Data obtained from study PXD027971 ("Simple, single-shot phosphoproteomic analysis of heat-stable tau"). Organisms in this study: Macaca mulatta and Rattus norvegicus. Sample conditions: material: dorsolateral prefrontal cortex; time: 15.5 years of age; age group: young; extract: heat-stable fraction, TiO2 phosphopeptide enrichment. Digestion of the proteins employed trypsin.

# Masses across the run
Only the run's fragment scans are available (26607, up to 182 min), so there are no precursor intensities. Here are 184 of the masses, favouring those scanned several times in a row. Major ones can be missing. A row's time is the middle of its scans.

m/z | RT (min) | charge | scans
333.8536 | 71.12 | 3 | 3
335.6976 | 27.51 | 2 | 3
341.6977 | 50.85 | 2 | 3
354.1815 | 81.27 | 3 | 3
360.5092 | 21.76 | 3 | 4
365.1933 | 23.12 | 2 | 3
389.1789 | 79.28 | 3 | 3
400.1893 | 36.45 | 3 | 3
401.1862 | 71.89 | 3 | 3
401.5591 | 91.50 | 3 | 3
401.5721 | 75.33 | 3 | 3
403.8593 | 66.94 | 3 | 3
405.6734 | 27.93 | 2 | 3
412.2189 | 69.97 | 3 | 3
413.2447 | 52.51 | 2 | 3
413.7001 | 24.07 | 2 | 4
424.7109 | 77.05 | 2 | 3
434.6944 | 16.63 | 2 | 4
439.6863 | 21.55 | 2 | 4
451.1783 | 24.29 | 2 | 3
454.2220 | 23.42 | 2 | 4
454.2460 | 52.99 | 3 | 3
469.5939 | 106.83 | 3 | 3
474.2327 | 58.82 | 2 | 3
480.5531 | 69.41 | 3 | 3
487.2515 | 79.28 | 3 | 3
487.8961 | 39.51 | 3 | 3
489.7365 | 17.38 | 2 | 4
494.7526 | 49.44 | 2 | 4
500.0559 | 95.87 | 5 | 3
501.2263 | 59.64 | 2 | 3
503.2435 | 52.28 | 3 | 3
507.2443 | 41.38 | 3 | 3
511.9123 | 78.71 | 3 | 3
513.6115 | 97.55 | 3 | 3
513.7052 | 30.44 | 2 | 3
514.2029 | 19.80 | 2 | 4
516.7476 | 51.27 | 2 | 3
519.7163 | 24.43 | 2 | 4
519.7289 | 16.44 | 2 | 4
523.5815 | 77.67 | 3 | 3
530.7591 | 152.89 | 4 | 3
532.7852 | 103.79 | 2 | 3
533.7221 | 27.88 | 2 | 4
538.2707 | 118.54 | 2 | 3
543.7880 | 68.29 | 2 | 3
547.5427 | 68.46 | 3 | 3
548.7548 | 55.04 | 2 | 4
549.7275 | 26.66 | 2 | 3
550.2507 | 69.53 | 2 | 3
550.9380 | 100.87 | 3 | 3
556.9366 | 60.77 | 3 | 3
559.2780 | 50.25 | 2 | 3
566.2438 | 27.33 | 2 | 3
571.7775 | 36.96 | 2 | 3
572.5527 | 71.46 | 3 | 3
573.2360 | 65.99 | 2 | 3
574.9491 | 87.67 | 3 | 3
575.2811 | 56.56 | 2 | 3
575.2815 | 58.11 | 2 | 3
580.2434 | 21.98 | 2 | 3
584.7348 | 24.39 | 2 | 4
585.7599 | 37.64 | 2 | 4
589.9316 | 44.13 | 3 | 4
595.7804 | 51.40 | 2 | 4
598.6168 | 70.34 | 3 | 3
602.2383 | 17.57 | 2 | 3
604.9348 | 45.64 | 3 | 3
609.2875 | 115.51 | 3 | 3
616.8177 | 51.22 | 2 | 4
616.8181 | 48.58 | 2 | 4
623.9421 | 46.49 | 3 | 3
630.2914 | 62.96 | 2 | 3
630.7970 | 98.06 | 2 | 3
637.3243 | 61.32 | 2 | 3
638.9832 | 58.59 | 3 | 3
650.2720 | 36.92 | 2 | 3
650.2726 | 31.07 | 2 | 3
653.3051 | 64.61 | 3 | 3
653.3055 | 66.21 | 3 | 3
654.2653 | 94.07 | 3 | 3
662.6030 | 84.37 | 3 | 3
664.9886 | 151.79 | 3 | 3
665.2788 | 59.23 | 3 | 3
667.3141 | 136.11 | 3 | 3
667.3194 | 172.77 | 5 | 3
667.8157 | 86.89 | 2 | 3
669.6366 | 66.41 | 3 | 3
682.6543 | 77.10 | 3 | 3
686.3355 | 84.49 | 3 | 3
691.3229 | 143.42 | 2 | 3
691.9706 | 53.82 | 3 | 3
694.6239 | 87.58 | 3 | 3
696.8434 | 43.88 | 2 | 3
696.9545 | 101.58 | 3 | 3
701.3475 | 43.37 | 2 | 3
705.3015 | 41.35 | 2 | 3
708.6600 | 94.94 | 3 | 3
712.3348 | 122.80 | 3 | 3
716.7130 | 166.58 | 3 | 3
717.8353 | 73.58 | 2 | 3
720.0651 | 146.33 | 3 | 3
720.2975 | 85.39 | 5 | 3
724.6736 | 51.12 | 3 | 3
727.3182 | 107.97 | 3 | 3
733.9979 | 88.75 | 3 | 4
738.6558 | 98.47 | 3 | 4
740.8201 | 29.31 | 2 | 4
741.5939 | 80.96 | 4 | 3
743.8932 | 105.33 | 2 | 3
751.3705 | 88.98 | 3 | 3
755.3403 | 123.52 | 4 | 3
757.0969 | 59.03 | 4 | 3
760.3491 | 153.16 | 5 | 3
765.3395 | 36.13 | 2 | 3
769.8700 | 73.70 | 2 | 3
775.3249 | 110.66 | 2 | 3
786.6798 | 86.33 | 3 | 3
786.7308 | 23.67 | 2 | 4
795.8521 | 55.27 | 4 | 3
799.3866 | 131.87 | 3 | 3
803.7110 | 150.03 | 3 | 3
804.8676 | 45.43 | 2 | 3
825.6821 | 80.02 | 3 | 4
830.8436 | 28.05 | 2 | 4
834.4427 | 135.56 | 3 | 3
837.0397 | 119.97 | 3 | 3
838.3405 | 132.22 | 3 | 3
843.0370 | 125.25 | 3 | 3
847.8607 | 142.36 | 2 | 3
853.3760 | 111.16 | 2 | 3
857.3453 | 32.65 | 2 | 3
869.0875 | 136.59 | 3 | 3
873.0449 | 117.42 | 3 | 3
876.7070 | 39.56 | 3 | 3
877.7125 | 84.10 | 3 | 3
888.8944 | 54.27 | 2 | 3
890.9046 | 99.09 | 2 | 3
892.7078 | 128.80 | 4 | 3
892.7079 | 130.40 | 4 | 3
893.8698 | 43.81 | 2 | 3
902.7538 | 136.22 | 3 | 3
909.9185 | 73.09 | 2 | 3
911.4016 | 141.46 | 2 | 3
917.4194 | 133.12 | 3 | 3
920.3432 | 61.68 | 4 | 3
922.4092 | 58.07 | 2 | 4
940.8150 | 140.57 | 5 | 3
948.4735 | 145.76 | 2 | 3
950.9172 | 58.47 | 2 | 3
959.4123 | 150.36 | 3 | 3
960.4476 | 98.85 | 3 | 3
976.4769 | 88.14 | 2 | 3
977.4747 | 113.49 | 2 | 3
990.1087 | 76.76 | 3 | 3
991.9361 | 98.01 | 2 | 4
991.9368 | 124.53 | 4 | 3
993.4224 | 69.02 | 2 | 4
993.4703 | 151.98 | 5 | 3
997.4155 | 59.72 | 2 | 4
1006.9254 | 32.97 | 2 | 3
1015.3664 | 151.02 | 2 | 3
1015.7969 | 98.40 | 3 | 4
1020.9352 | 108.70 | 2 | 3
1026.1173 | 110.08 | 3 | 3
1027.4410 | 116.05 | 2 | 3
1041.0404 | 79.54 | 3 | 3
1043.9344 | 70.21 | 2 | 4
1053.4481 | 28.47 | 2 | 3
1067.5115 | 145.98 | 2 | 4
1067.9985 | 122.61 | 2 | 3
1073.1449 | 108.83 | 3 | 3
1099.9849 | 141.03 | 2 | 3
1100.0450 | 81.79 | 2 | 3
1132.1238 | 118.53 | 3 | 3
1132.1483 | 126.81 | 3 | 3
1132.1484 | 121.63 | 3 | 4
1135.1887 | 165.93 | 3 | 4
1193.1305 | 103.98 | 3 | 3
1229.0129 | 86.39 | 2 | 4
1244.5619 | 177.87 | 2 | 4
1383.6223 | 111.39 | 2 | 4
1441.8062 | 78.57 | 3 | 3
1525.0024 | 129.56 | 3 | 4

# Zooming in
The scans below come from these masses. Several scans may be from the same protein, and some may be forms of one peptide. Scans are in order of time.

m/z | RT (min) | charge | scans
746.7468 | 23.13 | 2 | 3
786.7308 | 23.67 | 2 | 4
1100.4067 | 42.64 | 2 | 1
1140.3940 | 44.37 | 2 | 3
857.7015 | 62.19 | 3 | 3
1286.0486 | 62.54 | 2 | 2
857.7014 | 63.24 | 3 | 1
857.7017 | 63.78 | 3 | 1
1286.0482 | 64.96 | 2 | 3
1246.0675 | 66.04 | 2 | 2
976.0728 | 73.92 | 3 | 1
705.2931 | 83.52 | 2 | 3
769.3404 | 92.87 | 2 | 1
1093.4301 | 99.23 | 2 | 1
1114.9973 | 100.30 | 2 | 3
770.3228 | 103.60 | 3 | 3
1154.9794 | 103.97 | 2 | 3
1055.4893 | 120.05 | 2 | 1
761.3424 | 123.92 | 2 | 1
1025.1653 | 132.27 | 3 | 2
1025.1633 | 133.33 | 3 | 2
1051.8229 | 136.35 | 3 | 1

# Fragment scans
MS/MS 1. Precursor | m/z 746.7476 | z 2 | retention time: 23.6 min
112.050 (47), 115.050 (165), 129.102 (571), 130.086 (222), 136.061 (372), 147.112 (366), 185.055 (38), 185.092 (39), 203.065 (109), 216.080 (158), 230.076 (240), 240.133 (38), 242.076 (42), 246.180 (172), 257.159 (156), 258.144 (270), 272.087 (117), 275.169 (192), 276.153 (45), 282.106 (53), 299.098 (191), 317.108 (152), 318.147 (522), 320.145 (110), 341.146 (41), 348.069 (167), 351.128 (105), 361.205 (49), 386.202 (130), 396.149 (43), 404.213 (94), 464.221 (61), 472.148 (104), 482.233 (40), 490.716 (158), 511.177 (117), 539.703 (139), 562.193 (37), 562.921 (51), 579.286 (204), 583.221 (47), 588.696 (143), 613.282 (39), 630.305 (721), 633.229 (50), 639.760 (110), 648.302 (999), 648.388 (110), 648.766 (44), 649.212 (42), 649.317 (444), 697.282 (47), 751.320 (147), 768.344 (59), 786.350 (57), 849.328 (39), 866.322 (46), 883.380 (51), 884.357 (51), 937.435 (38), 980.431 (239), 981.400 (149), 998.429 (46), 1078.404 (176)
Labelled peaks: 147.112 = y1 +K | 275.169 = y2 +Q | 404.213 = y3 +E | 630.305 = y5 +PE | 588.696 = y9^2 | 115.050 = b2 +GG | 230.076 = b3 +D | 317.108 = b4 +S | 129.102 = y1-18 | 130.086 = y1-17 | 257.159 = y2-18 | 258.144 = y2-17 | 386.202 = y3-18 | 613.282 = y5-17 | 866.322 = y7-98 | 1078.404 = y9-98 | 539.703 = y9-98^2 | 583.221 = y10-98^2 | 299.098 = b4-18 | 396.149 = b5-18 | 511.177 = b6-18
Assignment: GGDSPDS[Phospho]S[Phospho]PEEQK
Probability: 98%

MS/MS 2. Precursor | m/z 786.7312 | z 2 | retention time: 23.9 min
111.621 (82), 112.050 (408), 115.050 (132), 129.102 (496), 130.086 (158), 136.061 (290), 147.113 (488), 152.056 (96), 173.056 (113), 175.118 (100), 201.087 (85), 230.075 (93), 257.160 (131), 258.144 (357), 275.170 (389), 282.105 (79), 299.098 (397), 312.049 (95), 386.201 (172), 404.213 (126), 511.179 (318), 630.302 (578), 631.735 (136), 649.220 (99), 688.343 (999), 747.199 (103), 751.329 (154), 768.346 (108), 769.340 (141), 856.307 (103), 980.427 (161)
Relative to scan 1, the neutral mass is about 79.97 Da heavier. The peaks in common include that scan's b2, b3, y1, y2, y3 and y5.
Labelled peaks: 147.113 = y1 +K | 275.170 = y2 +Q | 404.213 = y3 +E | 630.302 = y5 +PE | 115.050 = b2 +GG | 230.075 = b3 +D | 129.102 = y1-18 | 130.086 = y1-17 | 257.160 = y2-18 | 258.144 = y2-17 | 386.201 = y3-18 | 299.098 = b4-98 | 511.179 = b6-98 | 173.056 = internal GD
Assignment: GGDS[Phospho]PDS[Phospho]S[Phospho]PEEQK
Probability: 95%

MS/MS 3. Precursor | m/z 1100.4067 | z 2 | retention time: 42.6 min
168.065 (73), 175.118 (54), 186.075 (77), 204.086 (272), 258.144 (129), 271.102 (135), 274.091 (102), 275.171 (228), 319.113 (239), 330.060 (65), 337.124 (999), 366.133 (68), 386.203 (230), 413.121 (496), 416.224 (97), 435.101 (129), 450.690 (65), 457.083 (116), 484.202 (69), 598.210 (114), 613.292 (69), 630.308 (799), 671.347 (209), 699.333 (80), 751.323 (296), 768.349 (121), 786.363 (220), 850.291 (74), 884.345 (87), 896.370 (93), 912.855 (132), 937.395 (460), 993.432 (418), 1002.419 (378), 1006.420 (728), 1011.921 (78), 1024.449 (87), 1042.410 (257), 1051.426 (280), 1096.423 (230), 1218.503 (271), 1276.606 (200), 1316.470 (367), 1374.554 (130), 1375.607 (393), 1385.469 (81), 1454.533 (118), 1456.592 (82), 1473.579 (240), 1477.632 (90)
Relative to scan 1, the neutral mass is about 707.32 Da heavier. Recurring here: scan 1's y2 and y5. Moved by the same mass: that scan's b3 to 937.395 (b9 here).
Labelled peaks: 275.171 = y2 +QK | 630.308 = y5 +PEE | 884.345 = y7 +SS[Phospho] | 1096.423 = y9 +PD | 937.395 = b9 | 1316.470 = b12 +S[Phospho]PD | 258.144 = y2-17 | 386.203 = y3-18 | 613.292 = y5-17 | 699.333 = y6-98 | 786.363 = y7-98 | 1006.420 = b10-98 | 1218.503 = b12-98 | 1051.426 = prec-98^2 | 484.202 = internal PEEQ
Assignment: SVYSDRGGDS[Phospho]PDSS[Phospho]PEEQK
Probability: 85%

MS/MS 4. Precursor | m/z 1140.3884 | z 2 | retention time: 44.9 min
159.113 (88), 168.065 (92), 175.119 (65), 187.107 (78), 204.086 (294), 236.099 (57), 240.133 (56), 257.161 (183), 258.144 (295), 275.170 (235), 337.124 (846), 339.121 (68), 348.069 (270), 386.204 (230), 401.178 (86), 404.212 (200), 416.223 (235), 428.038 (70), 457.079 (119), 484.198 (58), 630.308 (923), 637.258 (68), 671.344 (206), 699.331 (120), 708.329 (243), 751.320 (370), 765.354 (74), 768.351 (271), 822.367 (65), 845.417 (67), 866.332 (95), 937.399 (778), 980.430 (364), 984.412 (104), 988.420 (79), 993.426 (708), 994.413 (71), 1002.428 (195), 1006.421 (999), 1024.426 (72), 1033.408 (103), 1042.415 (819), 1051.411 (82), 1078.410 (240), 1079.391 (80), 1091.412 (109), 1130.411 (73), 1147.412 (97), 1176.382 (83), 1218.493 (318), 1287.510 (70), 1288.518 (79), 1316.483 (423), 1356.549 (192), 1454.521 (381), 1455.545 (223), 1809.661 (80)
Against scan 3, this peptide measures about 79.96 Da heavier. The peaks in common include scan 3's b9, b12, y2 and y5. Shifted by that mass: scan 3's y9 to 1176.382.
Labelled peaks: 275.170 = y2 +QK | 404.212 = y3 +E | 630.308 = y5 +PE | 1176.382 = y9 | 187.107 = b2 +SV | 708.329 = b6 | 765.354 = b7 +G | 822.367 = b8 +G | 937.399 = b9 +D | 1316.483 = b12 +S[Phospho]PD | 257.161 = y2-18 | 258.144 = y2-17 | 386.204 = y3-18 | 699.331 = y6-98 | 866.332 = y7-98 | 1078.410 = y9-98 | 1006.421 = b10-98 | 1218.493 = b12-98 | 159.113 = a2 | 1091.412 = prec-98^2
Assignment: SVYSDRGGDS[Phospho]PDS[Phospho]S[Phospho]PEEQK
Probability: 99%

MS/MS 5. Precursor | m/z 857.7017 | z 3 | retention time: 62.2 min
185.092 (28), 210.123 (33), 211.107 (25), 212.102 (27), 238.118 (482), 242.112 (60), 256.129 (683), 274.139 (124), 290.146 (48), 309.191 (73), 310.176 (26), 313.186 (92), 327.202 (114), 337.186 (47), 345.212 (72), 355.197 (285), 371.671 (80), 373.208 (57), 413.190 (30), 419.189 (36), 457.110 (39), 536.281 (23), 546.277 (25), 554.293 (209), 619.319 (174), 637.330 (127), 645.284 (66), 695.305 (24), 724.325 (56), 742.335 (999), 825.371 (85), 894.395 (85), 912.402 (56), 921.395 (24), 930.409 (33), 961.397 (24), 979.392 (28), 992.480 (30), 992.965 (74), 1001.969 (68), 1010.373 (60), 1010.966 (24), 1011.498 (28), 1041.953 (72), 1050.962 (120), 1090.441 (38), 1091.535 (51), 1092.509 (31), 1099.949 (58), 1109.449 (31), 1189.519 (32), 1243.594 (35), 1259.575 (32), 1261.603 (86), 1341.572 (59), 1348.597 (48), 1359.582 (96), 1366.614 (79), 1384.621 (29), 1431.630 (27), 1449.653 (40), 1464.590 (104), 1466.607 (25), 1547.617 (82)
Labelled peaks: 290.146 = y2 +DR | 419.189 = y3 +E | 645.284 = y5 +PE | 742.335 = y6 +P | 371.671 = y6^2 | 1010.373 = y8 +ST[Phospho] | 1109.449 = y9 +V | 1464.590 = y12 +PEE | 979.392 = y16^2 | 1099.949 = y19^2 +PGS | 274.139 = b3 +ATT | 373.208 = b4 +V | 724.325 = y6-18 | 825.371 = y7-98 | 413.190 = y7-98^2 | 912.402 = y8-98 | 1366.614 = y12-98 | 1547.617 = y13-98 | 930.409 = y16-98^2 | 1050.962 = y19-98^2 | 256.129 = b3-18 | 355.197 = b4-18 | 345.212 = a4 | 185.092 = internal SP | 242.112 = internal PGS | 313.186 = internal PSK | 554.293 = internal PGSPSK
Assignment: ATTVPGSPSKT[Phospho]PEEVST[Phospho]PPEEDR
Probability: 75%
Close rivals: ATTVPGSPS[Phospho]KTPEEVST[Phospho]PPEEDR 15%
Same sequence; the site is what is uncertain.

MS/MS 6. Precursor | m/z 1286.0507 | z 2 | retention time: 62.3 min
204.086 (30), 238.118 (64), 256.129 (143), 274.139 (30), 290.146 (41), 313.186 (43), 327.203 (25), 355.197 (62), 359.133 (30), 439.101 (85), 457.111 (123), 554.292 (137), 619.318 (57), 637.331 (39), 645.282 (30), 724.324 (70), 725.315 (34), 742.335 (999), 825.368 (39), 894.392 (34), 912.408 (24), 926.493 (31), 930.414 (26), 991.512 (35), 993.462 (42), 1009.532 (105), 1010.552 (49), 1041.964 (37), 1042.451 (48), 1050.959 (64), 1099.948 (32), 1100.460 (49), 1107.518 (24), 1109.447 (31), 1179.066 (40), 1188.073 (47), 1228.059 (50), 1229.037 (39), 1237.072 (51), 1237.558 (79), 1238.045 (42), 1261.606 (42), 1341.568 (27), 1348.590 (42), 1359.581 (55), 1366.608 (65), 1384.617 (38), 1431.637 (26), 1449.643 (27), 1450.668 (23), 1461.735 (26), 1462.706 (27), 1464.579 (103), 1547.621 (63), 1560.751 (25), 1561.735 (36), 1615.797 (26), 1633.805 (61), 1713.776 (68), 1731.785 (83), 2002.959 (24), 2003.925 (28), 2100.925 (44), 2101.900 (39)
Labelled peaks: 290.146 = y2 +DR | 645.282 = y5 +PEE | 742.335 = y6 +P | 1109.447 = y9 +VST[Phospho] | 1464.579 = y12 +PEE | 1099.948 = y19^2 | 274.139 = b3 +ATT | 926.493 = b10 | 1107.518 = b11 +T[Phospho] | 1561.735 = b15 | 724.324 = y6-18 | 725.315 = y6-17 | 825.368 = y7-98 | 912.408 = y8-98 | 1366.608 = y12-98 | 1547.621 = y13-98 | 930.414 = y16-98^2 | 2100.925 = y19-98 | 1050.959 = y19-98^2 | 256.129 = b3-18 | 355.197 = b4-18 | 1009.532 = b11-98 | 1731.785 = b17-98 | 1237.072 = prec-98^2 | 313.186 = internal PSK | 554.292 = internal PGSPSK
Assignment: ATTVPGSPSKT[Phospho]PEEVST[Phospho]PPEEDR
Probability: 95%

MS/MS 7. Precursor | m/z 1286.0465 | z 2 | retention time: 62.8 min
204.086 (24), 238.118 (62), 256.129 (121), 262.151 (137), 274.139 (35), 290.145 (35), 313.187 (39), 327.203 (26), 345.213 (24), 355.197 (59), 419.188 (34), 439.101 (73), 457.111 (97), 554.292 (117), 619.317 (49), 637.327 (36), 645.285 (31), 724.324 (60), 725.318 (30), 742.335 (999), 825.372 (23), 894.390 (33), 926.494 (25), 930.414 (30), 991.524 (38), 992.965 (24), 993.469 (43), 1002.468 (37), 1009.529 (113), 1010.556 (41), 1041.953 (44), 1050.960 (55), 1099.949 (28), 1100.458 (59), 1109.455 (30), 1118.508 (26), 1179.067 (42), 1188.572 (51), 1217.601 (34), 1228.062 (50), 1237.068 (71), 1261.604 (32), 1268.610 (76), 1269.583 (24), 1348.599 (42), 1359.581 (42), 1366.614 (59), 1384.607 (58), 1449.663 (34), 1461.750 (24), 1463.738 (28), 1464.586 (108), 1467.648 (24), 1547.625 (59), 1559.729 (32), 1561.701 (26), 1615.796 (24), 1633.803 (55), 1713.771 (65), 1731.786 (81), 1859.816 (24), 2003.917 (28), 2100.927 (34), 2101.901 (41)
Same precursor as scan 6. Recurring here: scan 6's b10, b15, y2, y5, y6, y9, y12 and y19^2.
Labelled peaks: 290.145 = y2 +DR | 419.188 = y3 +E | 645.285 = y5 +PE | 742.335 = y6 +P | 1109.455 = y9 +VST[Phospho] | 1464.586 = y12 +PEE | 1099.949 = y19^2 | 274.139 = b3 +ATT | 926.494 = b10 | 1561.701 = b15 | 724.324 = y6-18 | 825.372 = y7-98 | 1366.614 = y12-98 | 1547.625 = y13-98 | 1859.816 = y16-98 | 930.414 = y16-98^2 | 2100.927 = y19-98 | 1050.960 = y19-98^2 | 256.129 = b3-18 | 355.197 = b4-18 | 1009.529 = b11-98 | 1463.738 = b15-98 | 1731.786 = b17-98 | 1237.068 = prec-98^2 | 313.187 = internal PSK | 554.292 = internal PGSPSK | 1100.458 = y19^2 13C
Assignment: ATTVPGSPSKT[Phospho]PEEVST[Phospho]PPEEDR
Probability: 95%

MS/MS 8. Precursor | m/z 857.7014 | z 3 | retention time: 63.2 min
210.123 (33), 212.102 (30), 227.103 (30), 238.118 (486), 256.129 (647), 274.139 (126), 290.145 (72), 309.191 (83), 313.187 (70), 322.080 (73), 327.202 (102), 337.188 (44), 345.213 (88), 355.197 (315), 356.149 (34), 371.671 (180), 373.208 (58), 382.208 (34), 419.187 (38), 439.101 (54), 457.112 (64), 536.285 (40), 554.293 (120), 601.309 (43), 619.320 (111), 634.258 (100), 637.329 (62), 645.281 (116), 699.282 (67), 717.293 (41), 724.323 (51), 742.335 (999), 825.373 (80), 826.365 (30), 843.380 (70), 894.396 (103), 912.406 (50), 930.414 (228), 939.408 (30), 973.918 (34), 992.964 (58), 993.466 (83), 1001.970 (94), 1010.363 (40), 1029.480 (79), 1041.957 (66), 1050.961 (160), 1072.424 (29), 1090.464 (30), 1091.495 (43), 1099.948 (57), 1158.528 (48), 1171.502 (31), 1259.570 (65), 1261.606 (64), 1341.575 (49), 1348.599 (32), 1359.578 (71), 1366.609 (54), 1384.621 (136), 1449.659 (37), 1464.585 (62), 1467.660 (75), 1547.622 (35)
Same neutral mass as scan 7, in a different charge state and at about the same time. A modification may sit on another residue here, which would move the fragments between the two sites. The peaks in common include that scan's b3, y2, y3, y5, y6 and y19^2.
Labelled peaks: 290.145 = y2 +DR | 419.187 = y3 +E | 645.281 = y5 +PE | 742.335 = y6 +P | 371.671 = y6^2 | 843.380 = y7 +T | 930.414 = y8 +S | 1029.480 = y9 +V | 1158.528 = y10 +E | 1384.621 = y12 +PE | 939.408 = y16^2 | 1099.948 = y19^2 +PGS[Phospho] | 274.139 = b3 +ATT | 373.208 = b4 +V | 724.323 = y6-18 | 825.373 = y7-18 | 826.365 = y7-17 | 912.406 = y8-18 | 1366.609 = y12-18 | 1467.660 = y13-98 | 1547.622 = y13-18 | 973.918 = y17-98^2 | 1050.961 = y19-98^2 | 256.129 = b3-18 | 355.197 = b4-18 | 634.258 = b12-17^2 | 345.213 = a4 | 227.103 = internal PE | 313.187 = internal PSK | 322.080 = internal PGS[Phospho]
Assignment: ATTVPGS[Phospho]PSKT[Phospho]PEEVSTPPEEDR
Probability: 90%
Close rivals: ATTVPGS[Phospho]PS[Phospho]KTPEEVSTPPEEDR 10%
Same sequence; the site is what is uncertain.

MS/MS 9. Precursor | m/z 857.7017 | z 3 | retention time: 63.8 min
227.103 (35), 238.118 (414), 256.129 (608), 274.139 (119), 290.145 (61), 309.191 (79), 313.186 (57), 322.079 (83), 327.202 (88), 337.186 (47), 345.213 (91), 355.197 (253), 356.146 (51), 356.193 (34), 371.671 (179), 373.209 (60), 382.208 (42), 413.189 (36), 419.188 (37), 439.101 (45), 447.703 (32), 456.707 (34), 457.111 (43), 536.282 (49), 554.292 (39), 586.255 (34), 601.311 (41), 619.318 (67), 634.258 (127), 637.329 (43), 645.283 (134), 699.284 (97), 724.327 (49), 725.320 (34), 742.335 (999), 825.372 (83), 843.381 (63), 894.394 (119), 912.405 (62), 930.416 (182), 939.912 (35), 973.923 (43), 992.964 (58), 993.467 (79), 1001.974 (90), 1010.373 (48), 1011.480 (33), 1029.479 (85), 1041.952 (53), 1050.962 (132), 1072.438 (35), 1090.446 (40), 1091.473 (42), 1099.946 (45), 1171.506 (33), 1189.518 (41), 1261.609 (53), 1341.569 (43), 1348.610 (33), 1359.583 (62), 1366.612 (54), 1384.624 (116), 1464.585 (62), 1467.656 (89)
Same precursor as scan 8. Shared peaks include scan 8's y5, y6, y6^2, y7, y8, y9, y12 and y19^2.
Labelled peaks: 290.145 = y2 +DR | 419.188 = y3 +E | 645.283 = y5 +PE | 742.335 = y6 +P | 371.671 = y6^2 | 843.381 = y7 +T | 930.416 = y8 +S | 1029.479 = y9 +V | 1384.624 = y12 +PEE | 1099.946 = y19^2 | 274.139 = b3 +ATT | 373.209 = b4 +V | 724.327 = y6-18 | 825.372 = y7-18 | 413.189 = y7-18^2 | 912.405 = y8-18 | 456.707 = y8-18^2 | 1011.480 = y9-18 | 1366.612 = y12-18 | 1467.656 = y13-98 | 973.923 = y17-98^2 | 1050.962 = y19-98^2 | 256.129 = b3-18 | 355.197 = b4-18 | 634.258 = b12-17^2 | 345.213 = a4 | 227.103 = internal PE | 313.186 = internal PSK | 322.079 = internal PGS[Phospho] | 356.146 = internal PEE
Assignment: ATTVPGS[Phospho]PSKT[Phospho]PEEVSTPPEEDR
Probability: 60%
Close rivals: ATTVPGSPS[Phospho]KT[Phospho]PEEVSTPPEEDR 10%; ATTVPGSPS[Phospho]KTPEEVS[Phospho]TPPEEDR 5%; ATTVPGS[Phospho]PS[Phospho]KTPEEVSTPPEEDR 5%
Same sequence; the site is what is uncertain.

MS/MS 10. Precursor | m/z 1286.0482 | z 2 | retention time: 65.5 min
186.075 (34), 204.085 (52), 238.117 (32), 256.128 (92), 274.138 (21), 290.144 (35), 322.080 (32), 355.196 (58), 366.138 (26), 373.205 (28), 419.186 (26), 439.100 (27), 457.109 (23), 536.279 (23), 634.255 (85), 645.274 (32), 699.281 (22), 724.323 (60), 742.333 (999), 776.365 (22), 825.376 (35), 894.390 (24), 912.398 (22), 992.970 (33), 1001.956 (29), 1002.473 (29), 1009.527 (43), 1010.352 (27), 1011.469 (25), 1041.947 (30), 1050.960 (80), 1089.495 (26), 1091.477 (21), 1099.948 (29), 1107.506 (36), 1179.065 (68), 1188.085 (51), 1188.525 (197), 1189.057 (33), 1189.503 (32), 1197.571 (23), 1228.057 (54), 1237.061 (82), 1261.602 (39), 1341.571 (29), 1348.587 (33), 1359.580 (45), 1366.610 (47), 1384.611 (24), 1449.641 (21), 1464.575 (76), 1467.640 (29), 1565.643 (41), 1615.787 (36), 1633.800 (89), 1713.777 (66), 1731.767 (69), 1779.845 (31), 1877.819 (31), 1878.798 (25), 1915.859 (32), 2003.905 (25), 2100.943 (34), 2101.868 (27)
Same neutral mass as scan 8, at another charge, but 2 min later. A modification may sit on another residue here, which would move the fragments between the two sites. Shared peaks include scan 8's b3, b4, y2, y3, y5, y6 and y19^2.
Labelled peaks: 290.144 = y2 +DR | 419.186 = y3 +E | 645.274 = y5 +PE | 742.333 = y6 +P | 1464.575 = y12 | 1565.643 = y13 +T | 1877.819 = y16 +PSK | 2101.868 = y18 +GS[Phospho] | 1099.948 = y19^2 +P | 274.138 = b3 +ATT | 373.205 = b4 +V | 1107.506 = b11 | 724.323 = y6-18 | 825.376 = y7-98 | 912.398 = y8-98 | 1011.469 = y9-98 | 1366.610 = y12-98 | 1467.640 = y13-98 | 1779.845 = y16-98 | 2100.943 = y19-98 | 1050.960 = y19-98^2 | 256.128 = b3-18 | 355.196 = b4-18 | 1009.527 = b11-98 | 1089.495 = b11-18 | 1731.767 = b17-98 | 1237.061 = prec-98^2 | 322.080 = internal PGS[Phospho] | 634.255 = internal PGS[Phospho]PSK
Assignment: ATTVPGS[Phospho]PSKTPEEVST[Phospho]PPEEDR
Probability: 95%

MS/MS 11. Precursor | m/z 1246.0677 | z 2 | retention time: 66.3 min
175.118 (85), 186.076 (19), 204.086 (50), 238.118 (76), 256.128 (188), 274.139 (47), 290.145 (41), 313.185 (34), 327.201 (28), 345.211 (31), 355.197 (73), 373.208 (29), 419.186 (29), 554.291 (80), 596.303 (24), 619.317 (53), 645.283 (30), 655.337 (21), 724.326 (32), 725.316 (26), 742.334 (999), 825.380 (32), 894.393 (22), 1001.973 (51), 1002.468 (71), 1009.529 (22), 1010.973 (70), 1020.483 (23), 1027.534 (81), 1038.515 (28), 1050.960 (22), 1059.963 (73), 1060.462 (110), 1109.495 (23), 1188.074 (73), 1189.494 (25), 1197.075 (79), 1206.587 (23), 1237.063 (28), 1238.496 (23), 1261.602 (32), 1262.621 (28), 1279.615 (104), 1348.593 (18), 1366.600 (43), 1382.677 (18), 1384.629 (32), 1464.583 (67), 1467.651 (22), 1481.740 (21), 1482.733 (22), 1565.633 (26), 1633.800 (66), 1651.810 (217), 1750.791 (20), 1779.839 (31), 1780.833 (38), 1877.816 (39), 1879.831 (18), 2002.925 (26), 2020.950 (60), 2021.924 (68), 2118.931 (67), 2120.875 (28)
Compared with scan 7, the neutral mass is about 79.96 Da lighter. The peaks in common include scan 7's b3, y2, y3, y5, y6 and y12. Shifted by that mass, divided by the ion's charge: that scan's b15 to 1481.740, y19^2 to 1059.963.
Labelled peaks: 175.118 = y1 +R | 290.145 = y2 +D | 419.186 = y3 +E | 645.283 = y5 +PE | 742.334 = y6 +P | 1238.496 = y10 | 1464.583 = y12 +PE | 1565.633 = y13 +T | 1877.816 = y16 +PSK | 2118.931 = y19 +PGS | 1059.963 = y19^2 | 1109.495 = y20^2 +V | 274.139 = b3 +ATT | 373.208 = b4 +V | 1027.534 = b11 | 1382.677 = b14 +PEE | 1481.740 = b15 +V | 724.326 = y6-18 | 1366.600 = y12-98 | 1467.651 = y13-98 | 1779.839 = y16-98 | 2020.950 = y19-98 | 1010.973 = y19-98^2 | 1050.960 = y19-18^2 | 256.128 = b3-18 | 355.197 = b4-18 | 596.303 = b7-18 | 1009.529 = b11-18 | 554.291 = b12-17^2 | 1651.810 = b17-98 | 345.211 = a4 | 1197.075 = prec-98^2 | 1237.063 = prec-18^2 | 313.185 = internal PSK | 327.201 = internal KTP | 1060.462 = y19^2 13C | 1482.733 = b15 13C | 1780.833 = y16-98 13C
Assignment: ATTVPGSPSKTPEEVST[Phospho]PPEEDR
Probability: 95%

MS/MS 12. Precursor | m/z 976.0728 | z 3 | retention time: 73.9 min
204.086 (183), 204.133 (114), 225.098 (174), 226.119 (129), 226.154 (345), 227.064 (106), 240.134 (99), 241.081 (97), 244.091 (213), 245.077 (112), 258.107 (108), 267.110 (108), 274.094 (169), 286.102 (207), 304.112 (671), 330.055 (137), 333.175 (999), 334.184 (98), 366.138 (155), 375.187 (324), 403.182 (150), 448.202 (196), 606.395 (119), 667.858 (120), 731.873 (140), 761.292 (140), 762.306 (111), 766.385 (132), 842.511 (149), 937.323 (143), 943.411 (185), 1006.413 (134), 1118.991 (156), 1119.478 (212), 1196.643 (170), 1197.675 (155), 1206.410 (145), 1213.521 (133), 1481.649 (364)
Labelled peaks: 333.175 = y3 +GEK | 448.202 = y4 +N[Deamidated] | 304.112 = b3 +TSD | 403.182 = b4 +V | 1196.643 = b12 | 731.873 = b14^2 +HE | 761.292 = y7-98 | 1006.413 = y18-98^2 | 1118.991 = y20-98^2 | 286.102 = b3-18 | 375.187 = a4 | 606.395 = internal PKPAVI
Assignment: TSDVSTPKPAVIHEC[Carbamidomethyl]AEEDDS[Phospho]EN[Deamidated]GEK picked at isotope +1
Probability: 90%

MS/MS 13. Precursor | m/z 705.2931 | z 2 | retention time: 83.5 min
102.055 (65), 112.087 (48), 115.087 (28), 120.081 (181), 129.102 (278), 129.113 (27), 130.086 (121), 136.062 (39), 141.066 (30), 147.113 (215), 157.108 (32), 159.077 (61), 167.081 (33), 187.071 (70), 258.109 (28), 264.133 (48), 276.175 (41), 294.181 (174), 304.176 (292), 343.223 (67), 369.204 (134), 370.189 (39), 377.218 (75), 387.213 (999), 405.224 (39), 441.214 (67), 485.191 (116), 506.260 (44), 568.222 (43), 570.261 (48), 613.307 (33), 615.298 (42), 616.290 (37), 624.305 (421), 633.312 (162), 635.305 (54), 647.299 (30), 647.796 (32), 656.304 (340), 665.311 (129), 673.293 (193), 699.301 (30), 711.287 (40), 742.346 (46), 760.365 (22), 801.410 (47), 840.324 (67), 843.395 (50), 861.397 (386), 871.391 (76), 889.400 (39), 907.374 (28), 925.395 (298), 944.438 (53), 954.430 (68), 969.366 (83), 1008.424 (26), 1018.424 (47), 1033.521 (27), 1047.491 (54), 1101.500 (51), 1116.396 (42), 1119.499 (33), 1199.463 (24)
Labelled peaks: 147.113 = y1 +K | 294.181 = y2 +F | 441.214 = y3 +M[Oxidation] | 570.261 = y4 +E | 699.301 = y5 +E | 925.395 = y7 +PE | 304.176 = b2 +RF | 485.191 = b3 +T[Phospho] | 711.287 = b5 +PE | 840.324 = b6 +E | 969.366 = b7 +E | 1116.396 = b8 +M[Oxidation] | 129.102 = y1-18 | 130.086 = y1-17 | 377.218 = y3-64 | 506.260 = y4-64 | 635.305 = y5-64 | 861.397 = y7-64 | 907.374 = y7-18 | 1008.424 = y8-98 | 387.213 = b3-98 | 613.307 = b5-98 | 742.346 = b6-98 | 871.391 = b7-98 | 1018.424 = b8-98 | 129.113 = a1 | 656.304 = prec-98^2 | 673.293 = prec-64^2 | 102.055 = imm. E | 112.087 = imm. R-17 | 120.081 = imm. F
Assignment: RFT[Phospho]PEEEM[Oxidation]FK
Probability: 99%

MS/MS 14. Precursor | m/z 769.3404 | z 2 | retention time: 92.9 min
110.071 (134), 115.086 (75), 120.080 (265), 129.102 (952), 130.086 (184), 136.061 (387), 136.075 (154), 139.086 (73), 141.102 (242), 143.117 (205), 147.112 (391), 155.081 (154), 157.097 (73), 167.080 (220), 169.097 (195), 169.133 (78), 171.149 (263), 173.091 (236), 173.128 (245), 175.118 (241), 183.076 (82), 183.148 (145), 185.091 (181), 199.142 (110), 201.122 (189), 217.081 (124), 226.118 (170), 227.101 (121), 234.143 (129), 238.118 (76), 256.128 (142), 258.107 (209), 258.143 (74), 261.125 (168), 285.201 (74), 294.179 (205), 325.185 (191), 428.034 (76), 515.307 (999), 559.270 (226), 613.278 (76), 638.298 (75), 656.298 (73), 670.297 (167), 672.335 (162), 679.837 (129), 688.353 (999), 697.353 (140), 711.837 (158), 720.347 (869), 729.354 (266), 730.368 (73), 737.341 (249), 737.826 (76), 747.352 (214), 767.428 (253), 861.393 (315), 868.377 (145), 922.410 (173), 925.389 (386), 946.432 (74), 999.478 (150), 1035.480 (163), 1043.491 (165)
Against scan 13, this peptide measures about 128.09 Da heavier. The peaks in common include that scan's y1, y2 and y7. Shifted by that mass: that scan's b3 to 613.278 (b4 here).
Labelled peaks: 147.112 = y1 +K | 294.179 = y2 +F | 925.389 = y7 | 285.201 = b2 +KR | 613.278 = b4 +FT[Phospho] | 129.102 = y1-18 | 130.086 = y1-17 | 861.393 = y7-64 | 656.298 = y10-98^2 | 515.307 = b4-98 | 999.478 = b8-98 | 720.347 = prec-98^2 | 737.341 = prec-64^2 | 120.080 = imm. F
Assignment: KRFT[Phospho]PEEEM[Oxidation]FK
Probability: 99%

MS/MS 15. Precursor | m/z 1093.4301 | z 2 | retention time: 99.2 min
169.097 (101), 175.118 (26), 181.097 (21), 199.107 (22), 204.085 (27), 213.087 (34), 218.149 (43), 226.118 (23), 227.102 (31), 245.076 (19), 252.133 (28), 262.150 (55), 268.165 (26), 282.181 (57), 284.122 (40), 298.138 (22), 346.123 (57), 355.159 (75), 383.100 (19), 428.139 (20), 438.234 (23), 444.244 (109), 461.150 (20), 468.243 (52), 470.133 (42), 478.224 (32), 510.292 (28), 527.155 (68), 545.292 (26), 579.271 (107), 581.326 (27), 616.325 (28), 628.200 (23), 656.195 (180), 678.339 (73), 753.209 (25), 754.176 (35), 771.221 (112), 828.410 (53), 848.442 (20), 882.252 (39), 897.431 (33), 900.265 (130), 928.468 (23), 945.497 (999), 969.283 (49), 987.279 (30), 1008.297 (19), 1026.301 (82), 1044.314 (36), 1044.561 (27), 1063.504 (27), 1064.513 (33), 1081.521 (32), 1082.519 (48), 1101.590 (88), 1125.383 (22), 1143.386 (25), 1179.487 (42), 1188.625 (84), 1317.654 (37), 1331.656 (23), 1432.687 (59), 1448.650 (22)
Labelled peaks: 175.118 = y1 +R | 262.150 = y2 +S | 478.224 = y4 +SE | 579.271 = y5 +T | 678.339 = y6 +V | 848.442 = y8 +GL | 945.497 = y9 +P | 1044.561 = y10 +V | 1101.590 = y11 +G | 1188.625 = y12 +S | 1317.654 = y13 +E | 1432.687 = y14 +D | 928.468 = y9-17 | 245.076 = internal ED | 268.165 = internal PGL | 461.150 = internal EDES
Assignment: C[Carbamidomethyl]T[Phospho]GS[Phospho]GEDESGVPGLVTSESR picked at isotope +2
Probability: 90%

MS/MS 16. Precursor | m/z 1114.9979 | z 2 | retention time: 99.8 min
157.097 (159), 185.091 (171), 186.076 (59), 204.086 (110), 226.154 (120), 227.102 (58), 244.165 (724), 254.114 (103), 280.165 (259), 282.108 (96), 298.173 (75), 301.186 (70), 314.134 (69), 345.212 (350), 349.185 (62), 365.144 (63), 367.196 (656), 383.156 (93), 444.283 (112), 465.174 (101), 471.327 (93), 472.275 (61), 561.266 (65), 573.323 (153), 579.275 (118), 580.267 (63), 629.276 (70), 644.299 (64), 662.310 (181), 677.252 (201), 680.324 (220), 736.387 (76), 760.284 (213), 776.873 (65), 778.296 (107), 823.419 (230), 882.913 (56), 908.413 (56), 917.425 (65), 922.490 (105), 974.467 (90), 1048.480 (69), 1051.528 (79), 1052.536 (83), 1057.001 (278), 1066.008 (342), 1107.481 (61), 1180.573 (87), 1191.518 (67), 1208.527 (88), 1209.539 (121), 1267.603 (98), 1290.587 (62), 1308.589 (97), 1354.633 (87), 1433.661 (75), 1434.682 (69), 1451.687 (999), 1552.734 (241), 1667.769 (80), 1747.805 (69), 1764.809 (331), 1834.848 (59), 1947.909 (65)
Labelled peaks: 244.165 = y2 +PK | 345.212 = y3 +T | 444.283 = y4 +V | 573.323 = y5 +E | 736.387 = y6 +Y | 823.419 = y7 +S | 922.490 = y8 +V | 1051.528 = y9 +E | 1180.573 = y10 +E | 1267.603 = y11 +S | 1354.633 = y12 +S | 1451.687 = y13 +P | 1552.734 = y14 +T | 776.873 = y14^2 | 1667.769 = y15 +D | 1764.809 = y16 +P | 882.913 = y16^2 | 185.091 = b2 +SP | 298.173 = b3 +L | 465.174 = b4 +S[Phospho] | 677.252 = b6 +PD | 778.296 = b7 +T | 226.154 = y2-18 | 917.425 = y17-98^2 | 280.165 = b3-18 | 367.196 = b4-98 | 579.275 = b6-98 | 680.324 = b7-98 | 760.284 = b7-18 | 1308.589 = b13-98 | 157.097 = a2 | 1066.008 = prec-98^2 | 314.134 = internal PDT | 629.276 = internal PSSEEV | 1052.536 = y9 13C
Assignment: SPLS[Phospho]PDTPSSEEVSYEVTPK
Probability: 98%

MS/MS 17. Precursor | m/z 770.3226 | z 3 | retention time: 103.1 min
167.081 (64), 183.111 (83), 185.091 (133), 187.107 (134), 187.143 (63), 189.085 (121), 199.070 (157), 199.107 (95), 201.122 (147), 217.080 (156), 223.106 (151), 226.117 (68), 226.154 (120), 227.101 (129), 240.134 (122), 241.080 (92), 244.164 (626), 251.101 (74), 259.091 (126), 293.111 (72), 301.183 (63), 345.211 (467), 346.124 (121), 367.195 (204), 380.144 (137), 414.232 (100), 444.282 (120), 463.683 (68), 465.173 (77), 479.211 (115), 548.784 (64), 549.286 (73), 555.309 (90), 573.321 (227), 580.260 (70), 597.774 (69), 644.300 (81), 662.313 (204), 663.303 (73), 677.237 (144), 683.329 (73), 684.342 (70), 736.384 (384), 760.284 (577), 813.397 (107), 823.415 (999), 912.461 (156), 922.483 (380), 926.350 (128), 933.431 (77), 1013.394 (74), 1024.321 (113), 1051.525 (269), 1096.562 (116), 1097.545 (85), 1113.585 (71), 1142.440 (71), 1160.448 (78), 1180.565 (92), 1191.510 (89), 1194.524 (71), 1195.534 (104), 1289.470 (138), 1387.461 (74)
Against scan 16, this peptide measures about 79.96 Da heavier. Recurring here: that scan's y3, y4, y5, y6, y7, y8, y9 and y10.
Labelled peaks: 244.164 = y2 +PK | 345.211 = y3 +T | 444.282 = y4 +V | 573.321 = y5 +E | 736.384 = y6 +Y | 823.415 = y7 +S | 922.483 = y8 +V | 1051.525 = y9 +E | 1180.565 = y10 +E | 185.091 = b2 +SP | 465.173 = b4 +LS[Phospho] | 1387.461 = b12 | 226.154 = y2-18 | 555.309 = y5-18 | 167.081 = b2-18 | 367.195 = b4-98 | 760.284 = b7-98 | 1160.448 = b11-98 | 183.111 = internal VT-18 | 187.107 = internal VS | 189.085 = internal SE-28 | 199.070 = internal SE-18 | 199.107 = internal TP | 201.122 = internal VT | 217.080 = internal SE | 223.106 = internal SY-28 | 241.080 = internal EE-18 | 251.101 = internal SY | 259.091 = internal EE | 293.111 = internal YE | 346.124 = internal SEE | 380.144 = internal SYE | 479.211 = internal EVSY
Assignment: SPLS[Phospho]PDT[Phospho]PSSEEVSYEVTPK
Probability: 75%
Close rivals: S[Phospho]PLSPDT[Phospho]PSSEEVSYEVTPK 15%
Same sequence; the site is what is uncertain.

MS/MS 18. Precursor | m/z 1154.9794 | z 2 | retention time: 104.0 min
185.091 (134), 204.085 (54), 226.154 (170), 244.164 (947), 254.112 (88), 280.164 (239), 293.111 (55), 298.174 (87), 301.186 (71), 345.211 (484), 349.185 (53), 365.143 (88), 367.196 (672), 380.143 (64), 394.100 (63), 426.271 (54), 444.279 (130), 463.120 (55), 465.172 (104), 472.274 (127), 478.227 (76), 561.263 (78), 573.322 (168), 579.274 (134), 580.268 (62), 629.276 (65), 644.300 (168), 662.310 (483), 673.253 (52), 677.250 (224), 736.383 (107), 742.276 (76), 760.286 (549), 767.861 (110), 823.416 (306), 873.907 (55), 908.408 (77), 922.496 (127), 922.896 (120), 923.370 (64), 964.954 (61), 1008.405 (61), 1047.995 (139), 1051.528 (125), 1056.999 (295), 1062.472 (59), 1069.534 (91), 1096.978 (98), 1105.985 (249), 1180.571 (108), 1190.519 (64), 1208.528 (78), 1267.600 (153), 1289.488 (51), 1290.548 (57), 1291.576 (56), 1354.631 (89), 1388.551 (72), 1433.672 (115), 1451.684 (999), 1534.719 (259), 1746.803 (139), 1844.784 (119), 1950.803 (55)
Relative to scan 16, this peptide measures about 79.96 Da heavier. Recurring here: scan 16's y5, y6, y7, y9, y10, y11, y12 and y13. Shifted by that mass, divided by the ion's charge: that scan's y16 to 1844.784, y16^2 to 922.896.
Labelled peaks: 244.164 = y2 +PK | 345.211 = y3 +T | 444.279 = y4 +V | 573.322 = y5 +E | 736.383 = y6 +Y | 823.416 = y7 +S | 1051.528 = y9 +EV | 1180.571 = y10 +E | 1267.600 = y11 +S | 1354.631 = y12 +S | 1451.684 = y13 +P | 1844.784 = y16 +PDT[Phospho] | 922.896 = y16^2 | 185.091 = b2 +SP | 298.174 = b3 +L | 465.172 = b4 +S[Phospho] | 677.250 = b6 +PD | 226.154 = y2-18 | 426.271 = y4-18 | 1433.672 = y13-18 | 1534.719 = y14-98 | 767.861 = y14-98^2 | 1746.803 = y16-98 | 873.907 = y16-98^2 | 1062.472 = y19-98^2 | 280.164 = b3-18 | 367.196 = b4-98 | 579.274 = b6-98 | 760.286 = b7-98 | 1289.488 = b12-98 | 1388.551 = b13-98 | 1105.985 = prec-98^2 | 293.111 = internal YE | 380.143 = internal SYE | 394.100 = internal PDT[Phospho] | 629.276 = internal PSSEEV
Assignment: SPLS[Phospho]PDT[Phospho]PSSEEVSYEVTPK
Probability: 98%

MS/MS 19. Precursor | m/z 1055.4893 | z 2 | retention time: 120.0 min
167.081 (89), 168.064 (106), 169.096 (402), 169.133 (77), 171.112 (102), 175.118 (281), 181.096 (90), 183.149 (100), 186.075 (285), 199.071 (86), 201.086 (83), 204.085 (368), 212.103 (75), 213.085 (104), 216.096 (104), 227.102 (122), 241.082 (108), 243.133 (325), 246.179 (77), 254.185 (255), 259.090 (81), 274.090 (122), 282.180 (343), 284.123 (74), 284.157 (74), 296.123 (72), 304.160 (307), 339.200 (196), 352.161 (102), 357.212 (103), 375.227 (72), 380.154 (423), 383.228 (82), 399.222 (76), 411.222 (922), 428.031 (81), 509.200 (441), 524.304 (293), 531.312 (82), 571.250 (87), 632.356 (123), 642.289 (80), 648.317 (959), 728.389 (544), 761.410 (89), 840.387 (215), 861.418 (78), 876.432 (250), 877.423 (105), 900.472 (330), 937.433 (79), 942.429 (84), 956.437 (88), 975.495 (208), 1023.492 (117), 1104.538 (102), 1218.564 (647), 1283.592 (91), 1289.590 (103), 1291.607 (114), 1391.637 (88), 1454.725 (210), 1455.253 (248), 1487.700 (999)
Labelled peaks: 648.317 = y6 | 861.418 = y8 +NV | 1218.564 = y11 +PME | 1289.590 = y12 +A | 1487.700 = y14 +PT | 380.154 = b3 +S[Phospho]VI | 509.200 = b4 +E | 169.096 = b2-98 | 282.180 = b3-98 | 411.222 = b4-98 | 524.304 = b5-98 | 352.161 = a3 | 243.133 = internal IE | 284.157 = internal VPS | 383.228 = internal IPTA | 571.250 = internal PMENV
Assignment: S[Phospho]VIEIPTAPMENVPSTESK picked at isotope +1
Probability: 90%

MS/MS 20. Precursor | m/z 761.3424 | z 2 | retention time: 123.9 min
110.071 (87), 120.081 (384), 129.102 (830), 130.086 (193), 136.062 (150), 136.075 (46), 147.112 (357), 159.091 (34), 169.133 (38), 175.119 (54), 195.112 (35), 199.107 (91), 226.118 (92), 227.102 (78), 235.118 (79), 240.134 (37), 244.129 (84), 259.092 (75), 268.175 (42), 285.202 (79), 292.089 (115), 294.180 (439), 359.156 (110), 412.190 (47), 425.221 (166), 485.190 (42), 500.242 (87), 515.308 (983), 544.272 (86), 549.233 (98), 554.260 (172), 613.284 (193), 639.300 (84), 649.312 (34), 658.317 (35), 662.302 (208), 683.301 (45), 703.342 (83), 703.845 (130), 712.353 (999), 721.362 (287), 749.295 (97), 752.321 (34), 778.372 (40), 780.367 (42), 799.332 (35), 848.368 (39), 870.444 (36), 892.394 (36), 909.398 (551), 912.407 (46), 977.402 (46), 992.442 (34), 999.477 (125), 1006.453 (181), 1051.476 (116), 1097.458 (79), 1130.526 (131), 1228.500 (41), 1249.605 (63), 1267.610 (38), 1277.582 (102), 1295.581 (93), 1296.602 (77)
Against scan 14, this peptide measures about 16.00 Da lighter. Recurring here: scan 14's b2, b4, y1 and y2. Shifted by that mass: that scan's y7 to 909.398.
Labelled peaks: 147.112 = y1 +K | 294.180 = y2 +F | 425.221 = y3 +M | 554.260 = y4 +E | 683.301 = y5 +E | 909.398 = y7 +PE | 285.202 = b2 +KR | 613.284 = b4 +FT[Phospho] | 1097.458 = b8 | 549.233 = b8^2 | 1228.500 = b9 +M | 129.102 = y1-18 | 130.086 = y1-17 | 992.442 = y8-98 | 268.175 = b2-17 | 515.308 = b4-98 | 870.444 = b7-98 | 999.477 = b8-98 | 500.242 = b8-98^2 | 1130.526 = b9-98 | 1277.582 = b10-98 | 639.300 = b10-98^2 | 712.353 = prec-98^2 | 199.107 = internal PE-28 | 227.102 = internal PE | 259.092 = internal EE | 485.190 = internal RFT[Phospho] | 120.081 = imm. F
Assignment: KRFT[Phospho]PEEEMFK
Probability: 99%

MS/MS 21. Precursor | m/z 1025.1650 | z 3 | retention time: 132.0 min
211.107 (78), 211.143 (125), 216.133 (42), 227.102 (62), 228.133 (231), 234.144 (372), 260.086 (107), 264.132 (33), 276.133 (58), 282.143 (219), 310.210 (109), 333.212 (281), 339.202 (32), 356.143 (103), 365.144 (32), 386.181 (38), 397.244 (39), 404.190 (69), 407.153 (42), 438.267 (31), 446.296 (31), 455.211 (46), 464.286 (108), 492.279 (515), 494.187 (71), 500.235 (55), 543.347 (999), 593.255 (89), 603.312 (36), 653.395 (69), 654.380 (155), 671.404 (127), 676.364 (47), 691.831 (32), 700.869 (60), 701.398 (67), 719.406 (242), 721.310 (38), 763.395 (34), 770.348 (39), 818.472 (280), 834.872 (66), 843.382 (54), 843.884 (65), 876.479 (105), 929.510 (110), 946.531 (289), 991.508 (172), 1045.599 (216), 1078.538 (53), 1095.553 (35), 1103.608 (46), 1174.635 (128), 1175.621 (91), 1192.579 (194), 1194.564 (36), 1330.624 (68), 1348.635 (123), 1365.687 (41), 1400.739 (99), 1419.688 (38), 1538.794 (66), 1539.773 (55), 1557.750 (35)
Labelled peaks: 234.144 = y2 +SK | 333.212 = y3 +V | 446.296 = y4 +I | 543.347 = y5 +P | 671.404 = y6 +Q | 818.472 = y7 +F | 946.531 = y8 +Q | 1045.599 = y9 +V | 1174.635 = y10 +E | 1400.739 = y12 +PE | 700.869 = y12^2 | 228.133 = b2 +VQ | 719.406 = b7 | 1103.608 = b11 | 216.133 = y2-18 | 653.395 = y6-18 | 654.380 = y6-17 | 929.510 = y8-17 | 211.107 = b2-17 | 701.398 = b7-18 | 211.143 = internal PL | 227.102 = internal PE | 264.132 = internal PPS-18 | 276.133 = internal QF | 282.143 = internal PPS | 310.210 = internal PIV | 339.202 = internal QPI | 356.143 = internal PEE | 397.244 = internal PIVS | 404.190 = internal QFQ | 438.267 = internal QPIV | 455.211 = internal PEEV | 492.279 = internal PPSPL | 500.235 = internal PSSID
Assignment: VQPPSPLPSSIDSNSS[Phospho]PEEVQFQPIVSK
Probability: 70%
Close rivals: VQPPSPLPSSIDSNS[Phospho]SPEEVQFQPIVSK 20%; VQPPSPLPSSIDS[Phospho]NSSPEEVQFQPIVSK 5%
Same sequence; the site is what is uncertain.

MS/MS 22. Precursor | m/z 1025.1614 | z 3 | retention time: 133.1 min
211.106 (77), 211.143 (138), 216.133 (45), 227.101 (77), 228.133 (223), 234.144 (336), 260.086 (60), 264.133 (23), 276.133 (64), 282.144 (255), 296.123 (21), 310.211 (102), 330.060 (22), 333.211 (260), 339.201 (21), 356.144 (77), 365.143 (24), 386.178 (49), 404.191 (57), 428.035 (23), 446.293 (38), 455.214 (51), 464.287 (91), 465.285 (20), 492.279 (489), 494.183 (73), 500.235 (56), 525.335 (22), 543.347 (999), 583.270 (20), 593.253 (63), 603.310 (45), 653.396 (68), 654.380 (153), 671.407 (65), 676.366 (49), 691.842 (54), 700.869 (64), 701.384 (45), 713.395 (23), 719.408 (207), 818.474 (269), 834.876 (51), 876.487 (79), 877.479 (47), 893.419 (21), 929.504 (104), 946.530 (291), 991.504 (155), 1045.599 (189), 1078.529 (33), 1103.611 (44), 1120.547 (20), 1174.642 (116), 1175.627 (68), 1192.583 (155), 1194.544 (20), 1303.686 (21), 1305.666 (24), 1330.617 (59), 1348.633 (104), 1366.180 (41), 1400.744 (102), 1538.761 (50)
Labelled peaks: 234.144 = y2 +SK | 333.211 = y3 +V | 446.293 = y4 +I | 543.347 = y5 +P | 671.407 = y6 +Q | 818.474 = y7 +F | 946.530 = y8 +Q | 1045.599 = y9 +V | 1174.642 = y10 +E | 1303.686 = y11 +E | 1400.744 = y12 +P | 700.869 = y12^2 | 228.133 = b2 +VQ | 719.408 = b7 | 1103.611 = b11 | 1305.666 = b13 +DS | 216.133 = y2-18 | 525.335 = y5-18 | 653.396 = y6-18 | 654.380 = y6-17 | 929.504 = y8-17 | 211.106 = b2-17 | 211.143 = internal PL | 227.101 = internal PE | 264.133 = internal PPS-18 | 276.133 = internal QF | 282.144 = internal PPS | 310.211 = internal PIV | 339.201 = internal QPI | 356.144 = internal PEE | 404.191 = internal QFQ | 455.214 = internal PEEV | 492.279 = internal PPSPL | 500.235 = internal PSSID | 583.270 = internal PEEVQ
Assignment: VQPPSPLPSSIDSNSS[Phospho]PEEVQFQPIVSK
Probability: 70%
Close rivals: VQPPSPLPSSIDSNS[Phospho]SPEEVQFQPIVSK 20%
Same sequence; the site is what is uncertain.

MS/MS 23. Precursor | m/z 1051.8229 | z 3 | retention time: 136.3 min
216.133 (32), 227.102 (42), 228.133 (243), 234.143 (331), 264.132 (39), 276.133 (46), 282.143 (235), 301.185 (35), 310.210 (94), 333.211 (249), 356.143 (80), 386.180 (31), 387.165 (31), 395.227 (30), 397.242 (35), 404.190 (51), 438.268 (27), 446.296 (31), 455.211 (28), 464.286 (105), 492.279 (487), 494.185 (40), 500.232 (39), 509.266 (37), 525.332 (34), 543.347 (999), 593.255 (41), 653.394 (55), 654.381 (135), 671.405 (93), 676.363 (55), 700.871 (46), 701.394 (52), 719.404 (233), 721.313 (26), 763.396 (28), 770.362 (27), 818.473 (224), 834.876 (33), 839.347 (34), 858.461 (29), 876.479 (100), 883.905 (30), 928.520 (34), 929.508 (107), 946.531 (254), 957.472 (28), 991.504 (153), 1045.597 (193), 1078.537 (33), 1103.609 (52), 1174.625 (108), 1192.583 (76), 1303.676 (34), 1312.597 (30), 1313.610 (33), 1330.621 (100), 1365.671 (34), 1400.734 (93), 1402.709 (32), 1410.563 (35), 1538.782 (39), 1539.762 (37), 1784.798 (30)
Labelled peaks: 234.143 = y2 +SK | 333.211 = y3 +V | 446.296 = y4 +I | 543.347 = y5 +P | 671.405 = y6 +Q | 818.473 = y7 +F | 946.531 = y8 +Q | 1045.597 = y9 +V | 1303.676 = y11 +EE | 1400.734 = y12 +P | 700.871 = y12^2 | 228.133 = b2 +VQ | 509.266 = b5 +PPS | 719.404 = b7 +PL | 1103.609 = b11 | 216.133 = y2-18 | 525.332 = y5-18 | 653.394 = y6-18 | 654.381 = y6-17 | 928.520 = y8-18 | 929.508 = y8-17 | 701.394 = b7-18 | 227.102 = internal PE | 264.132 = internal PPS-18 | 276.133 = internal QF | 282.143 = internal PPS | 310.210 = internal PIV | 356.143 = internal PEE | 395.227 = internal PSPL | 397.242 = internal PIVS | 404.190 = internal QFQ | 438.268 = internal QPIV | 455.211 = internal PEEV | 492.279 = internal PPSPL | 500.232 = internal PSSID
Assignment: VQPPSPLPSSIDS[Phospho]NSS[Phospho]PEEVQFQPIVSK
Probability: 35%
Close rivals: VQPPSPLPSSIDSNS[Phospho]S[Phospho]PEEVQFQPIVSK 30%; VQPPSPLPSSIDS[Phospho]NS[Phospho]SPEEVQFQPIVSK 10%; VQPPSPLPSS[Phospho]IDSNSS[Phospho]PEEVQFQPIVSK 5%
Same sequence; the site is what is uncertain.

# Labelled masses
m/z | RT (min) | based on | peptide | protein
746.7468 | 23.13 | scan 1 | GGDSPDS[Phospho]S[Phospho]PEEQK | ANK2
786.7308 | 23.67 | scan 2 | GGDS[Phospho]PDS[Phospho]S[Phospho]PEEQK | ANK2
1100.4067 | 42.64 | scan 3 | SVYSDRGGDS[Phospho]PDSS[Phospho]PEEQK | ANK2
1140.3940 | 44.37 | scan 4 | SVYSDRGGDS[Phospho]PDS[Phospho]S[Phospho]PEEQK | ANK2
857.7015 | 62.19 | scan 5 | ATTVPGSPSKT[Phospho]PEEVST[Phospho]PPEEDR (site uncertain) | ANK2
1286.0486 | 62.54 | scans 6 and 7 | ATTVPGSPSKT[Phospho]PEEVST[Phospho]PPEEDR | ANK2
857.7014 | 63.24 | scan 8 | ATTVPGS[Phospho]PSKT[Phospho]PEEVSTPPEEDR (site uncertain) | ANK2
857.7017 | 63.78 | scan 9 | ATTVPGS[Phospho]PSKT[Phospho]PEEVSTPPEEDR (site uncertain) | ANK2
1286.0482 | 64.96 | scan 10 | ATTVPGS[Phospho]PSKTPEEVST[Phospho]PPEEDR | ANK2
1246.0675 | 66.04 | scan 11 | ATTVPGSPSKTPEEVST[Phospho]PPEEDR | ANK2
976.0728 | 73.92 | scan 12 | TSDVSTPKPAVIHEC[Carbamidomethyl]AEEDDS[Phospho]EN[Deamidated]GEK picked at isotope +1 | ANK2
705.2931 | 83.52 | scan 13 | RFT[Phospho]PEEEM[Oxidation]FK | ANK2
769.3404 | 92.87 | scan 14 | KRFT[Phospho]PEEEM[Oxidation]FK | ANK2
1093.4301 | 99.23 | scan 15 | C[Carbamidomethyl]T[Phospho]GS[Phospho]GEDESGVPGLVTSESR picked at isotope +2 | ANK2
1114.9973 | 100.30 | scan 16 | SPLS[Phospho]PDTPSSEEVSYEVTPK | ANK2
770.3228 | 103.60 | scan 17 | SPLS[Phospho]PDT[Phospho]PSSEEVSYEVTPK (site uncertain) | ANK2
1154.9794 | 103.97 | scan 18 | SPLS[Phospho]PDT[Phospho]PSSEEVSYEVTPK | ANK2
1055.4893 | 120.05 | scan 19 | S[Phospho]VIEIPTAPMENVPSTESK picked at isotope +1 | ANK2
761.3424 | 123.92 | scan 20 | KRFT[Phospho]PEEEMFK | ANK2
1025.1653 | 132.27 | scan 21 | VQPPSPLPSSIDSNSS[Phospho]PEEVQFQPIVSK (site uncertain) | ANK2
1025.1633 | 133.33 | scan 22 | VQPPSPLPSSIDSNSS[Phospho]PEEVQFQPIVSK (site uncertain) | ANK2
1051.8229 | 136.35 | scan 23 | VQPPSPLPSSIDS[Phospho]NSS[Phospho]PEEVQFQPIVSK (only a guess) | ANK2, if the peptide is right

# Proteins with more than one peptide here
- Scans 1, 2, 3, 4, 5, 6, 7, 8, 9, 10, 11, 12, 13, 14, 15, 16, 17, 18, 19, 20, 21 and 22: 10 peptides of Ankyrin 2 (ANK2, F7H4E8). These scans cover residues 2530-2586, 2635-2654, 2685-2712, 3260-3297 and 3783-3805 of its 4045 residues. Scan 23 may belong here too.